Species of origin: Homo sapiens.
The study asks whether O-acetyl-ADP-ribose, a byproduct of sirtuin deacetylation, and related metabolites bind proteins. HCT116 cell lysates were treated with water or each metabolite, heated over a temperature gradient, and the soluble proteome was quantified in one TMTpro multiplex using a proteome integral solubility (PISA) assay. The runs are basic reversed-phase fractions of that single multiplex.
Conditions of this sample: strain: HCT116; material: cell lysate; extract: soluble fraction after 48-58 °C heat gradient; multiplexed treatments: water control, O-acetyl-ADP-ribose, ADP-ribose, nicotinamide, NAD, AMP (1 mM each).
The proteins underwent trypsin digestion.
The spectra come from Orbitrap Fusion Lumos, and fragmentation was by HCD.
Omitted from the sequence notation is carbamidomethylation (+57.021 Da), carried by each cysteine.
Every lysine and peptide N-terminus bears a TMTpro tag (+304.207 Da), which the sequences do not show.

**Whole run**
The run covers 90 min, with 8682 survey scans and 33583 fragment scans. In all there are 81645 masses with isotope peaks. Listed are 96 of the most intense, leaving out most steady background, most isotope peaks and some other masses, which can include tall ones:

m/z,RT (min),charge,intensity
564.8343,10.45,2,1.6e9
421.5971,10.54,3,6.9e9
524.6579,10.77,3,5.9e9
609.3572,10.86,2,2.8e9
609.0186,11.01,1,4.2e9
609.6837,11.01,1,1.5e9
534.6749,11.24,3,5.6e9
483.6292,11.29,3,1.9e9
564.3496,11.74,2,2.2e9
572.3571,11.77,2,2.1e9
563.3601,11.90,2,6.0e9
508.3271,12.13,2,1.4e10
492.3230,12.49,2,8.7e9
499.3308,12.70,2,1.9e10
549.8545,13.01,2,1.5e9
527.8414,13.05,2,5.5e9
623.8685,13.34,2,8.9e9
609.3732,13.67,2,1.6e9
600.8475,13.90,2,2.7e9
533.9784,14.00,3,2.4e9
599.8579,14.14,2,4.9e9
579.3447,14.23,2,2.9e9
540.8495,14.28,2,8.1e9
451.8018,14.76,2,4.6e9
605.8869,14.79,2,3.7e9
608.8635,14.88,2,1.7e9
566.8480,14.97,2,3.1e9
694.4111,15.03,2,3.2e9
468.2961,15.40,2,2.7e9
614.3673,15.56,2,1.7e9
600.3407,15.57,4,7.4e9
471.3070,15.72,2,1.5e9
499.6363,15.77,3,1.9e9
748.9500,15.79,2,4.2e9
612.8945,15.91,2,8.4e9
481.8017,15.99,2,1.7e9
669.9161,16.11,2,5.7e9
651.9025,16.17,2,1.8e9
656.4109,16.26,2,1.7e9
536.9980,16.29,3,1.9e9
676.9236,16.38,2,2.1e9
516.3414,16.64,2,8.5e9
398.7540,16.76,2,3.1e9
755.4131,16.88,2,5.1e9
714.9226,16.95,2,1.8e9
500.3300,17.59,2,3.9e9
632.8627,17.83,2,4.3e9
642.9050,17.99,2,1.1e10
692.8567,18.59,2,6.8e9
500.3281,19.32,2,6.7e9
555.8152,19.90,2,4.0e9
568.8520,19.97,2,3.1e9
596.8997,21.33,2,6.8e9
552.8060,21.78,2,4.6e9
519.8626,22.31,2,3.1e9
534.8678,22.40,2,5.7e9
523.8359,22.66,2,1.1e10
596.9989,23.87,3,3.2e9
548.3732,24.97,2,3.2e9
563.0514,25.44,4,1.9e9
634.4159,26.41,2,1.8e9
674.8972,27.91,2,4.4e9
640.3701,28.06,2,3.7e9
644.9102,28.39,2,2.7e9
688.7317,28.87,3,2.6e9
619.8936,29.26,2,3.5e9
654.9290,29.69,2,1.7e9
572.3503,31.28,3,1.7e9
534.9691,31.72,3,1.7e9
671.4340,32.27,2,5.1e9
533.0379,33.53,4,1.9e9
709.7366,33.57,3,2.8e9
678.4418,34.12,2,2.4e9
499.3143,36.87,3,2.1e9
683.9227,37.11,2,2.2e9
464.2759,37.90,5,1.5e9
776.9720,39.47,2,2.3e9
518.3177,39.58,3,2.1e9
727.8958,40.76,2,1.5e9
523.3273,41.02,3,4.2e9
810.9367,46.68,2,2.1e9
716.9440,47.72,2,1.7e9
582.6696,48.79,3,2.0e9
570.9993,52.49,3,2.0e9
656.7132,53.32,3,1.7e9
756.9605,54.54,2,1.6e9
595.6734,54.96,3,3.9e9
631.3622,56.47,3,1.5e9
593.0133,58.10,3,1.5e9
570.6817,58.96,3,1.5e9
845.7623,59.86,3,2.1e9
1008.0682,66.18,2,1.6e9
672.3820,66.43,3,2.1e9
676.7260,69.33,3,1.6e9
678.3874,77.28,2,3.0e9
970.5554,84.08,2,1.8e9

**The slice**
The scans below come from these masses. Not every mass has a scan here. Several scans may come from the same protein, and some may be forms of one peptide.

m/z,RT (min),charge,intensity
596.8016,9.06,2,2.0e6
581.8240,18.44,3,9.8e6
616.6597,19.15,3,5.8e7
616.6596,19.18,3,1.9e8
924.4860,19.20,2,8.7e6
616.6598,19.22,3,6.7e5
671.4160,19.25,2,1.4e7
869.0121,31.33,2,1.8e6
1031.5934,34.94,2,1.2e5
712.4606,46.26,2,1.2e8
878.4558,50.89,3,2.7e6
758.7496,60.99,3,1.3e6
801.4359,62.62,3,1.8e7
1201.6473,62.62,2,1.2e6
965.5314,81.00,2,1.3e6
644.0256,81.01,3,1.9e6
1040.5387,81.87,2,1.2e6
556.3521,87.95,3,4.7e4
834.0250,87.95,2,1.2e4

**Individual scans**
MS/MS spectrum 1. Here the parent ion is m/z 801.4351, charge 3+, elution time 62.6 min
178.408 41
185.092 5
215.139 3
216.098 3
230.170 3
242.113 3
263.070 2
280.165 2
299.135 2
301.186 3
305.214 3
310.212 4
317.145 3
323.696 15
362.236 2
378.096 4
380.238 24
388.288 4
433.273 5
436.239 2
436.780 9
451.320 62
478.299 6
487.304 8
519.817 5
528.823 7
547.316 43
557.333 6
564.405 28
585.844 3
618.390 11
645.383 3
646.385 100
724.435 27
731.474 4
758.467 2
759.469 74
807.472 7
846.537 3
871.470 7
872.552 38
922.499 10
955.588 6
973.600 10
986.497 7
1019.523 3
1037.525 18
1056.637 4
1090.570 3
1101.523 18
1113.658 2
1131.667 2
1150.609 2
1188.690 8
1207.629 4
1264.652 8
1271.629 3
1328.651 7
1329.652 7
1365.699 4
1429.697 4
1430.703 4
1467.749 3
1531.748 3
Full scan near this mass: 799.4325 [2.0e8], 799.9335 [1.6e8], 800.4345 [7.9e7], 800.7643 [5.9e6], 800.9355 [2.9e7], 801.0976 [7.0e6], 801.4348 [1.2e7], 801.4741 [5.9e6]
Annotated peaks:
451.320  y(1) +K
564.405  y(2) +L
724.435  y(3) +C
871.470  y(4) +M[+15.9949]
436.239  y(4)++
986.497  y(5) +D
1101.523  y(6) +D
1271.629  y(8) +GI
1328.651  y(9) +G
1429.697  y(10) +T
362.236  b(1) +G
433.273  b(2) +A
547.316  b(3) +N
646.385  b(4) +V
759.469  b(5) +I
872.552  b(6) +L
973.600  b(7) +T
1131.667  b(9) +TG
1188.690  b(10) +G
807.472  y(4)-CH4SO
922.499  y(5)-CH4SO
1037.525  y(6)-CH4SO
1150.609  y(7)-CH4SO
1207.629  y(8)-CH4SO
1264.652  y(9)-CH4SO
1365.699  y(10)-CH4SO
955.588  b(7)-H2O
1056.637  b(8)-H2O
1113.658  b(9)-H2O
618.390  a(4)
731.474  a(5)
215.139  int LT
216.098  int TGG
263.070  int DM[+15.9949]
317.145  int TTGG
378.096  int DDM[+15.9949]
305.214  tag ion
1329.652  y(9) 13C
1430.703  y(10) 13C
Matches:
#1 GANVILTTGGIDDM[+15.9949]CLK - 0.99
Source protein: T-complex protein 1 subunit alpha (TCP1, P17987)

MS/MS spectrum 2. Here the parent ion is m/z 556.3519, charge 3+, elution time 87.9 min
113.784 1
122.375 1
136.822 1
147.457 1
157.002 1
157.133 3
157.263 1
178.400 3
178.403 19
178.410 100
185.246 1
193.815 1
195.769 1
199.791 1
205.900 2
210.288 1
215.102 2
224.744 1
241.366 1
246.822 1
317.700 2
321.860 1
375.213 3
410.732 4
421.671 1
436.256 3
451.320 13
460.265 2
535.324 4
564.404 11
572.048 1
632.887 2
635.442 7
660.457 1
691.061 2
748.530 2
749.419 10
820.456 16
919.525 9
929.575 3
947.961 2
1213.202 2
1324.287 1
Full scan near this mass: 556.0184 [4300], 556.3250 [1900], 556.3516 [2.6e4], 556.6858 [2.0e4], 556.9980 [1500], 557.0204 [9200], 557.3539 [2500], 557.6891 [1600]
Annotated peaks:
451.320  y(1) +K
564.404  y(2) +I
635.442  y(3) +A
748.530  y(4) +L
436.256  b(1) +M
535.324  b(2) +V
749.419  b(4) +VD
820.456  b(5) +A
919.525  b(6) +V
Matches:
#1 MVVDAVLAIK - 0.99
Source protein: T-complex protein 1 subunit alpha (TCP1, P17987)

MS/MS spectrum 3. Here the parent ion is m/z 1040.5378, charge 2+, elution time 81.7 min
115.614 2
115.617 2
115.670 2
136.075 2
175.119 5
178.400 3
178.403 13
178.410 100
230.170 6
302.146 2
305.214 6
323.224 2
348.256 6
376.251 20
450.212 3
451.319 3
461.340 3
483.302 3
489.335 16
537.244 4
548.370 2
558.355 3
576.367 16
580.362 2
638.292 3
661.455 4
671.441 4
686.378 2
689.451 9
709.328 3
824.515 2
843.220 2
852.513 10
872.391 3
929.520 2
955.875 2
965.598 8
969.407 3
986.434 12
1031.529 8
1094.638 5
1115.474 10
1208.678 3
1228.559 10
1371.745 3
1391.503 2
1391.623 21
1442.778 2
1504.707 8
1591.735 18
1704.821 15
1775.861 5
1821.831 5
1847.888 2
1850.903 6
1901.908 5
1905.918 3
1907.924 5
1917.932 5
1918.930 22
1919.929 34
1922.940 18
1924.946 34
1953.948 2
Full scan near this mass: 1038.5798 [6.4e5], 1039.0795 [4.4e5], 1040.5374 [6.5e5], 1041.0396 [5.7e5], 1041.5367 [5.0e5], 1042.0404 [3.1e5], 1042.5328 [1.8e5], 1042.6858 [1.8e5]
Annotated peaks:
175.119  y(1) +R
450.212  y(4) +MGS
537.244  y(5) +S
638.292  y(6) +T
709.328  y(7) +A
872.391  y(8) +Y
986.434  y(9) +N
1115.474  y(10) +E
1228.559  y(11) +L
1391.623  y(12) +Y
1504.707  y(13) +I
1591.735  y(14) +S
1704.821  y(15) +L
376.251  b(1) +A
489.335  b(2) +L
576.367  b(3) +S
689.451  b(4) +I
852.513  b(5) +Y
965.598  b(6) +L
1094.638  b(7) +E
1208.678  b(8) +N
1371.745  b(9) +Y
1442.778  b(10) +A
302.146  y(3)-NH3
969.407  y(9)-NH3
558.355  b(3)-H2O
671.441  b(4)-H2O
348.256  a(1)
461.340  a(2)
548.370  a(3)
661.455  a(4)
824.515  a(5)
1031.529  precursor-H2O++
136.075  immonium Y
305.214  tag ion
Matches:
#1 ALSIYLENYATSMGSR - 0.99
Source protein: T-complex protein 1 subunit alpha (TCP1, P17987)

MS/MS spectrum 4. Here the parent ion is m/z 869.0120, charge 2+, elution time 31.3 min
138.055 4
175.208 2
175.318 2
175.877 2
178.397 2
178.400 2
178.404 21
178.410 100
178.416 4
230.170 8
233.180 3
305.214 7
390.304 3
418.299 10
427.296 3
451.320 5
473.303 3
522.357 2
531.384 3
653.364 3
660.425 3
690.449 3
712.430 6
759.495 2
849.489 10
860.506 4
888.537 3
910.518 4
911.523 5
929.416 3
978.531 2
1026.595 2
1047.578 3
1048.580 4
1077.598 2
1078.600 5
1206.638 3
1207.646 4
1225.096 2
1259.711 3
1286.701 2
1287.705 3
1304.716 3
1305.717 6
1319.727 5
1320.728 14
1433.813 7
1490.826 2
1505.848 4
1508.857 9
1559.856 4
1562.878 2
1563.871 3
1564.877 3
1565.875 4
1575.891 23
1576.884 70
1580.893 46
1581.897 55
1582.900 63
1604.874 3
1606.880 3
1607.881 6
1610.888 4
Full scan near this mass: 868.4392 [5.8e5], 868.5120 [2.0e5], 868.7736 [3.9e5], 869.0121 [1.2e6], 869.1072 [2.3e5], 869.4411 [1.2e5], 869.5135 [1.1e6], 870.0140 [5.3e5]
Annotated peaks:
451.320  y(1) +K
522.357  y(2) +A
690.449  y(4) +PA
978.531  y(6) +E[+21.9819]H
1077.598  y(7) +V
1206.638  y(8) +E
1319.727  y(9) +L
418.299  b(1) +L
531.384  b(2) +L
660.425  b(3) +E
759.495  b(4) +V
910.518  b(5) +E[+21.9819]
1047.578  b(6) +H
1286.701  b(9) +PAA
390.304  a(1)
860.506  precursor-NH3++
305.214  tag ion
1207.646  y(8) 13C
1287.705  b(9) 13C
Matches:
#1 LLEVEHPAAK, carrying a sodium ion in place of a proton (+21.982 Da) at an undetermined site - 0.40
#2 none of these - 0.60
Source protein: T-complex protein 1 subunit alpha (TCP1, P17987), if the peptide is right

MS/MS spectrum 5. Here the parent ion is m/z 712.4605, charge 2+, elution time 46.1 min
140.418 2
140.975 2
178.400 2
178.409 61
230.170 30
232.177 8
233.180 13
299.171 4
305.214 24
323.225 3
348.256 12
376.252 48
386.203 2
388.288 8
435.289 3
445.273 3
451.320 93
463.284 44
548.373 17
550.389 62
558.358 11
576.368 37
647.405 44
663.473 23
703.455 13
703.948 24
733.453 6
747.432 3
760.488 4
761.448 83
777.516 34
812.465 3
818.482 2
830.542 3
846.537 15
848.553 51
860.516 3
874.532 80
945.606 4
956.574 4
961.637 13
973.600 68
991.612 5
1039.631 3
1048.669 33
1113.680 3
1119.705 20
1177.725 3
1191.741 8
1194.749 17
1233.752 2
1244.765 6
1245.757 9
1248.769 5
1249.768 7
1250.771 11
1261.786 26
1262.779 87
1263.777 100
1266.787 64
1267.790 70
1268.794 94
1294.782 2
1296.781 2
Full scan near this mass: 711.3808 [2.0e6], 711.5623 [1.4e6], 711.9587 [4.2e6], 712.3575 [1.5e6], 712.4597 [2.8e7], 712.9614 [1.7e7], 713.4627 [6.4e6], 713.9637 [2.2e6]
Annotated peaks:
451.320  y(1) +K
550.389  y(2) +V
663.473  y(3) +I
777.516  y(4) +N
848.553  y(5) +A
961.637  y(6) +I
1048.669  y(7) +S
376.252  b(1) +A
463.284  b(2) +S
576.368  b(3) +I
647.405  b(4) +A
761.448  b(5) +N
874.532  b(6) +I
973.600  b(7) +V
760.488  y(4)-NH3
445.273  b(2)-H2O
558.358  b(3)-H2O
956.574  b(7)-NH3
348.256  a(1)
435.289  a(2)
548.373  a(3)
733.453  a(5)
846.537  a(6)
945.606  a(7)
703.455  precursor-H2O++
703.948  precursor-NH3++
299.171  int IAN
386.203  int SIAN
305.214  tag ion
Matches:
#1 ASIANIVK - 0.99
Source protein: T-complex protein 1 subunit alpha (TCP1, P17987)

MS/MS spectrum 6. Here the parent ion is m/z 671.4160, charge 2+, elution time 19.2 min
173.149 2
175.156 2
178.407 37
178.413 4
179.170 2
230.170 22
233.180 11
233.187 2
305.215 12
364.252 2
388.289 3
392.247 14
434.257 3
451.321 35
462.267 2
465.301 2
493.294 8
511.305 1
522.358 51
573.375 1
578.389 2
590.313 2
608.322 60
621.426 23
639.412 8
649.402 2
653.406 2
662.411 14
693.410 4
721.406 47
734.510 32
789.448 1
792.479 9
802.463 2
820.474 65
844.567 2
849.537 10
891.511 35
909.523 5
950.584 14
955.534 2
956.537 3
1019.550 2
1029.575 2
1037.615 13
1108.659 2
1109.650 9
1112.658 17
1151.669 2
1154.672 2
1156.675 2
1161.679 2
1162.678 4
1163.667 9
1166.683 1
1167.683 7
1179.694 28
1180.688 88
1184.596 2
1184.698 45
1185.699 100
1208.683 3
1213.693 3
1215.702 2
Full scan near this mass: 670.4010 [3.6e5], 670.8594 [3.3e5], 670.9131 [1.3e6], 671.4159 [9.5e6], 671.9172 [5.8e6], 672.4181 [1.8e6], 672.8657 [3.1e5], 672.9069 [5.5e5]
Annotated peaks:
451.321  y(1) +K
522.358  y(2) +A
621.426  y(3) +V
734.510  y(4) +L
849.537  y(5) +D
950.584  y(6) +T
392.247  b(1) +S
493.294  b(2) +T
608.322  b(3) +D
721.406  b(4) +L
820.474  b(5) +V
891.511  b(6) +A
590.313  b(3)-H2O
802.463  b(5)-H2O
364.252  a(1)
465.301  a(2)
693.410  a(4)
792.479  a(5)
662.411  precursor-H2O++
305.215  tag ion
Matches:
#1 STDLVAK - 0.99
Source protein: T-complex protein 1 subunit alpha (TCP1, P17987)

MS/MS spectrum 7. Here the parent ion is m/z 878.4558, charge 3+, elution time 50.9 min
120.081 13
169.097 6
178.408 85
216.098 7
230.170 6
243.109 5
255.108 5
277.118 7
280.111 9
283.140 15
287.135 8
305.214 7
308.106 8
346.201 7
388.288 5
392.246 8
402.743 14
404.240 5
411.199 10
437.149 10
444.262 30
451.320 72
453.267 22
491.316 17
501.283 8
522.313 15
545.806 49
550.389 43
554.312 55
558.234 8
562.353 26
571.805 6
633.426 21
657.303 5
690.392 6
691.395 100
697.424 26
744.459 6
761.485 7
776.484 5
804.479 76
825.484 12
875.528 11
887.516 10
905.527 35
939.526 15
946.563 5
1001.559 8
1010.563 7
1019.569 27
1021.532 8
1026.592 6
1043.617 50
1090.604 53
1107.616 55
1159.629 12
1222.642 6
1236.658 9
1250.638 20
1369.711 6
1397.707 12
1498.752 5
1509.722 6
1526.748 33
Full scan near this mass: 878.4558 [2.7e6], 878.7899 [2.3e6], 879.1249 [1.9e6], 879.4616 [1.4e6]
Annotated peaks:
451.320  y(1) +K
550.389  y(2) +V
697.424  y(3) +M[+15.9949]
825.484  y(4) +Q
939.526  y(5) +N
1010.563  y(6) +A
1107.616  y(7) +P
554.312  y(7)++
1236.658  y(8) +E
392.246  b(1) +S
491.316  b(2) +V
562.353  b(3) +A
691.395  b(4) +E
804.479  b(5) +I
905.527  b(6) +T
1019.569  b(7) +N
1090.604  b(8) +A
1250.638  b(9) +C
1397.707  b(10) +F
1526.748  b(11) +E
633.426  y(3)-CH4SO
761.485  y(4)-CH4SO
875.528  y(5)-CH4SO
946.563  y(6)-CH4SO
1043.617  y(7)-CH4SO
522.313  y(7)-CH4SO++
887.516  b(6)-H2O
1001.559  b(7)-H2O
1509.722  b(11)-NH3
776.484  a(5)
1222.642  a(9)
1369.711  a(10)
1498.752  a(11)
169.097  int PA
216.098  int TN
243.109  int NQ
277.118  int FE
280.111  int CF-CO
283.140  int PAN
287.135  int TNA
308.106  int CF
411.199  int PANQ
437.149  int CFE
558.234  int PANQM[+15.9949]
657.303  int PANQM[+15.9949]V
120.081  immonium F
305.214  tag ion
Matches:
#1 SVAEITNACFEPANQM[+15.9949]VK - 0.99
Source protein: Tubulin alpha-1A chain (TUBA1A, Q71U36) (or a close relative)

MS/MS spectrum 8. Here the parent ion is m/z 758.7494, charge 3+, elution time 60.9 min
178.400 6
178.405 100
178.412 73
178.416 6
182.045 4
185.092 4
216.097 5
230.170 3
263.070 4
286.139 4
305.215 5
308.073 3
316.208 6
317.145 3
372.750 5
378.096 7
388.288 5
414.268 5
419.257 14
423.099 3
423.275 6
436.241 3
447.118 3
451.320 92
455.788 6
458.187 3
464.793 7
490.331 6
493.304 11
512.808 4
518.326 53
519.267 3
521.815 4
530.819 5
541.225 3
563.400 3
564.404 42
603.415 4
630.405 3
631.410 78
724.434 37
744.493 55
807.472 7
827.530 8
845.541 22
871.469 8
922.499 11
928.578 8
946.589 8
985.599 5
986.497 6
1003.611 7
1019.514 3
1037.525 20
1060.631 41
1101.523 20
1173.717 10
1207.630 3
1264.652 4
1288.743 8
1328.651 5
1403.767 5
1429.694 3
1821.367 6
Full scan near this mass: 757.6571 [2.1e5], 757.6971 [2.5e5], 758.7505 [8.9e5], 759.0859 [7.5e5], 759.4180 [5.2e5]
Relative to scan 1, this peptide measures about 128.06 Da lighter. The peaks in common include that scan's y(2), y(3), y(4), y(4)++, y(5), y(6), y(9) and y(10). Moved by the same mass: scan 1's b(3) to 419.257 (b(1) here), b(4) to 518.326 (b(2) here), b(5) to 631.410 (b(3) here), b(6) to 744.493 (b(4) here), b(7) to 845.541 (b(5) here).
Annotated peaks:
451.320  y(1) +K
564.404  y(2) +L
724.434  y(3) +C
871.469  y(4) +M[+15.9949]
436.241  y(4)++
986.497  y(5) +D
1101.523  y(6) +D
1328.651  y(9) +GGI
1429.694  y(10) +T
419.257  b(1) +N
518.326  b(2) +V
631.410  b(3) +I
744.493  b(4) +L
845.541  b(5) +T
946.589  b(6) +T
1003.611  b(7) +G
1060.631  b(8) +G
1173.717  b(9) +I
1288.743  b(10) +D
1403.767  b(11) +D
807.472  y(4)-CH4SO
922.499  y(5)-CH4SO
1037.525  y(6)-CH4SO
1207.630  y(8)-CH4SO
1264.652  y(9)-CH4SO
827.530  b(5)-H2O
928.578  b(6)-H2O
985.599  b(7)-H2O
490.331  a(2)
603.415  a(3)
216.097  int TGG
263.070  int DM[+15.9949]
286.139  int GID
308.073  int M[+15.9949]C
317.145  int TTGG
378.096  int DDM[+15.9949]
423.099  int DM[+15.9949]C
305.215  tag ion
Matches:
#1 NVILTTGGIDDM[+15.9949]CLK - 0.99
Source protein: T-complex protein 1 subunit alpha (TCP1, P17987)

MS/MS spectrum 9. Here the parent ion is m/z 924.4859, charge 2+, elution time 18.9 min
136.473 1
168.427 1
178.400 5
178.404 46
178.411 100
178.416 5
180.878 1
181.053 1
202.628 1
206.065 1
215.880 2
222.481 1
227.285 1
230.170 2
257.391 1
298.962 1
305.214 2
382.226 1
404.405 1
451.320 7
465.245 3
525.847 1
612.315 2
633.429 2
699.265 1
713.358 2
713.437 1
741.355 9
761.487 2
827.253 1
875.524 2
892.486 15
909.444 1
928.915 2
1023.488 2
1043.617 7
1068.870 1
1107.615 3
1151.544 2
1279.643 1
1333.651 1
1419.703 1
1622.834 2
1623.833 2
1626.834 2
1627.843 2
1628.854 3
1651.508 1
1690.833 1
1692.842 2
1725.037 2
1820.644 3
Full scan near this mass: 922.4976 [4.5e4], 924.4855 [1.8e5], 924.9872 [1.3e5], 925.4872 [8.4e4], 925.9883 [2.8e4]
Against scan 7, this peptide measures about 785.39 Da lighter. The peaks in common include that scan's y(1) and y(7). Shifted by that mass: that scan's b(9) to 465.245 (b(1) here), b(10) to 612.315 (b(2) here), b(11) to 741.355 (b(3) here).
Annotated peaks:
451.320  y(1) +K
1107.615  y(7)
465.245  b(1) +C
612.315  b(2) +F
741.355  b(3) +E
909.444  b(5) +PA
1023.488  b(6) +N
1151.544  b(7) +Q
633.429  y(3)-CH4SO
761.487  y(4)-CH4SO
875.524  y(5)-CH4SO
1043.617  y(7)-CH4SO
1333.651  b(9)-CH4SO
713.358  a(3)
892.486  precursor-CH4SO++
305.214  tag ion
Matches:
#1 CFEPANQM[+15.9949]VK - 0.90
Source protein: Tubulin alpha-1A chain (TUBA1A, Q71U36) (or a close relative)

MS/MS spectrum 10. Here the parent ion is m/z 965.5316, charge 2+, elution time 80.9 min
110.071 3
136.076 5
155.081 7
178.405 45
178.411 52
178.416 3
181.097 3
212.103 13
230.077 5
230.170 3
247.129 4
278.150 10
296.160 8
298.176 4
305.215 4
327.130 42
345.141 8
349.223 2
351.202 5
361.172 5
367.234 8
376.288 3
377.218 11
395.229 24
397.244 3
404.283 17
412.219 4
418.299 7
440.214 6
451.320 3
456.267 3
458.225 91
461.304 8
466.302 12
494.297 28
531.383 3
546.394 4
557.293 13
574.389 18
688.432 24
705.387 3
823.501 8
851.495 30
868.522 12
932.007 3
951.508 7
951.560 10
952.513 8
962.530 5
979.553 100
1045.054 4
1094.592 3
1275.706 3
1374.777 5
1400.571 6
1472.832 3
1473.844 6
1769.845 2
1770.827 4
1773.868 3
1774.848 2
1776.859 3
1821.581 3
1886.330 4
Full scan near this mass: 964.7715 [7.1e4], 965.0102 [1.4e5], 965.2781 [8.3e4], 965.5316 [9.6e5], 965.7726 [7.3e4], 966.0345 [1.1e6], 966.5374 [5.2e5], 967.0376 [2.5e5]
Annotated peaks:
247.129  y(2) +DL
361.172  y(4) +GG
458.225  y(5) +P
557.293  y(6) +V
951.508  y(10)
404.283  b(1) +V
461.304  b(2) +G
574.389  b(3) +I
688.432  b(4) +N
851.495  b(5) +Y
979.553  b(6) +Q
1472.832  b(11)
440.214  y(5)-H2O
962.530  b(6)-NH3
376.288  a(1)
546.394  a(3)
823.501  a(5)
951.560  a(6)
155.081  int PG
212.103  int PGG
230.077  int GGD
278.150  int PPT-H2O
296.160  int PPT
298.176  int PTV
327.130  int PGGD
395.229  int PPTV
397.244  int PTVV
494.297  int PPTVV
136.076  immonium Y
305.215  tag ion
Matches:
#1 VGINYQPPTVVPGGDL - 0.99
Source protein: Tubulin alpha-1A chain (TUBA1A, Q71U36) (or a close relative)

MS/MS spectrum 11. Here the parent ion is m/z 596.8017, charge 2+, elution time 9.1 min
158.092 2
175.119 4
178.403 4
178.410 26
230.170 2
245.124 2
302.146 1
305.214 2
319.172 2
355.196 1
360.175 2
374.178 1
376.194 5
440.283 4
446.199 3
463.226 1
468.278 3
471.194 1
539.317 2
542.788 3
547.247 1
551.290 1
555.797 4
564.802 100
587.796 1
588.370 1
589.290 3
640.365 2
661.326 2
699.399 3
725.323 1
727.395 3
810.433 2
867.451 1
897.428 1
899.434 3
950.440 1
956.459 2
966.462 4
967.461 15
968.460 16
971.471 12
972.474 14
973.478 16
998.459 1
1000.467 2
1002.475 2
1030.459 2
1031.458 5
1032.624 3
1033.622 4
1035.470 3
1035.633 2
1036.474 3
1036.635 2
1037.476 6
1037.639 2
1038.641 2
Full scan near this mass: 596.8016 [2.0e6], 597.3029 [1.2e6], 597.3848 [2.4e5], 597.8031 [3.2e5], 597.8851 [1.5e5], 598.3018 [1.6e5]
Annotated peaks:
175.119  y(1) +R
319.172  y(3) +GS
725.323  y(7)
468.278  b(1) +Y
539.317  b(2) +A
640.365  b(3) +T
727.395  b(4) +S
158.092  y(1)-NH3
245.124  y(2)-NH3
302.146  y(3)-NH3
661.326  y(7)-CH4SO
810.433  b(5)-CH4SO
867.451  b(6)-CH4SO
1000.467  b(7)-H2O
440.283  a(1)
699.399  a(4)
564.802  precursor-CH4SO++
587.796  precursor-H2O++
305.214  tag ion
Matches:
#1 YATSM[+15.9949]GSR - 0.80
#2 none of these - 0.20
Source protein: T-complex protein 1 subunit alpha (TCP1, P17987), if the peptide is right

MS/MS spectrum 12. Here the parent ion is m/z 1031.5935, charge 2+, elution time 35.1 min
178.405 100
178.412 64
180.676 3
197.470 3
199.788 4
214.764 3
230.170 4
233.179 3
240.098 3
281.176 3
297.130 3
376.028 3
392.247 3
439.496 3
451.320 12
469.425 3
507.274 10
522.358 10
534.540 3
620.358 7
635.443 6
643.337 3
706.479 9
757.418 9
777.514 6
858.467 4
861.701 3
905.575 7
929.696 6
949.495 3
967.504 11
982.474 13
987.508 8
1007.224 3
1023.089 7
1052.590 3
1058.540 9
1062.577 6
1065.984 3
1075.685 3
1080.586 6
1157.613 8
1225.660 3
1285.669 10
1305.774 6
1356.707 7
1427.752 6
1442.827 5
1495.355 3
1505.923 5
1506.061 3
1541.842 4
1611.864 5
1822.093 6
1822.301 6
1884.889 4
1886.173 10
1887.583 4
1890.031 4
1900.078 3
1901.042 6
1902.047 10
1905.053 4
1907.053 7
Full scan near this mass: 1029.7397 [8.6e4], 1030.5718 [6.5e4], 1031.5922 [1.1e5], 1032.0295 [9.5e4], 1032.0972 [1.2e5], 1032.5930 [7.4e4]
Annotated peaks:
451.320  y(1) +K
522.358  y(2) +A
635.443  y(3) +L
706.479  y(4) +A
777.514  y(5) +A
905.575  y(6) +Q
1075.685  y(8) +AV
1305.774  y(10) +TE
1442.827  y(11) +H
392.247  b(1) +S
507.274  b(2) +D
620.358  b(3) +I
757.418  b(4) +H
858.467  b(5) +T
987.508  b(6) +E
1058.540  b(7) +A
1157.613  b(8) +V
1285.669  b(9) +Q
643.337  b(9)++
1356.707  b(10) +A
1427.752  b(11) +A
1611.864  b(13) +LA
1023.089  precursor-NH3++
Matches:
#1 SDIHTEAVQAALAK - 0.99
Source protein: Disco-interacting protein 2 homolog B (DIP2B, Q9P265)

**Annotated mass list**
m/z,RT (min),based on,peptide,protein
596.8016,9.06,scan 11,YATSM[+15.9949]GSR (uncertain),"TCP1, if the peptide is right"
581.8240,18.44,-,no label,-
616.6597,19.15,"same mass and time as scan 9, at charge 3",CFEPANQM[+15.9949]VK,TUBA1A (or a close relative)
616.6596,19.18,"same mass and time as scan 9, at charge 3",CFEPANQM[+15.9949]VK,TUBA1A (or a close relative)
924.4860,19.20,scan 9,CFEPANQM[+15.9949]VK,TUBA1A (or a close relative)
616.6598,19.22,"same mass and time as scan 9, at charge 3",CFEPANQM[+15.9949]VK,TUBA1A (or a close relative)
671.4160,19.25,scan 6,STDLVAK,TCP1
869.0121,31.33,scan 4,LLEVEHPAAK + a sodium ion in place of a proton (+21.982 Da) (site open) (only a guess),"TCP1, if the peptide is right"
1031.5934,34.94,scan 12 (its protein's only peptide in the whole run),SDIHTEAVQAALAK,DIP2B (rests on one peptide)
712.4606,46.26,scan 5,ASIANIVK,TCP1
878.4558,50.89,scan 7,SVAEITNACFEPANQM[+15.9949]VK,TUBA1A (or a close relative)
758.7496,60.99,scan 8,NVILTTGGIDDM[+15.9949]CLK,TCP1
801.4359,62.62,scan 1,GANVILTTGGIDDM[+15.9949]CLK,TCP1
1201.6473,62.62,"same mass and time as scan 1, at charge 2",GANVILTTGGIDDM[+15.9949]CLK,TCP1
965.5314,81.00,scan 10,VGINYQPPTVVPGGDL,TUBA1A (or a close relative)
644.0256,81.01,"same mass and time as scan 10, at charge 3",VGINYQPPTVVPGGDL,TUBA1A (or a close relative)
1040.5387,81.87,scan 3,ALSIYLENYATSMGSR,TCP1
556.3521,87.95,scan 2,MVVDAVLAIK,TCP1
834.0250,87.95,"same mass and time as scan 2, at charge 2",MVVDAVLAIK,TCP1

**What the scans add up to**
- Scans 1, 2, 3, 5, 6 and 8: 6 peptides of T-complex protein 1 subunit alpha (TCP1, P17987). These scans cover residues 26-33, 171-180, 282-298, 418-433 and 460-466 of its 556 residues. Scans 4 and 11 may belong here too.
- Scans 7, 9 and 10: 3 peptides of Tubulin alpha-1A chain (TUBA1A, Q71U36). These scans cover residues 287-304 and 353-368 of its 451 residues. Each could also come from a close relative.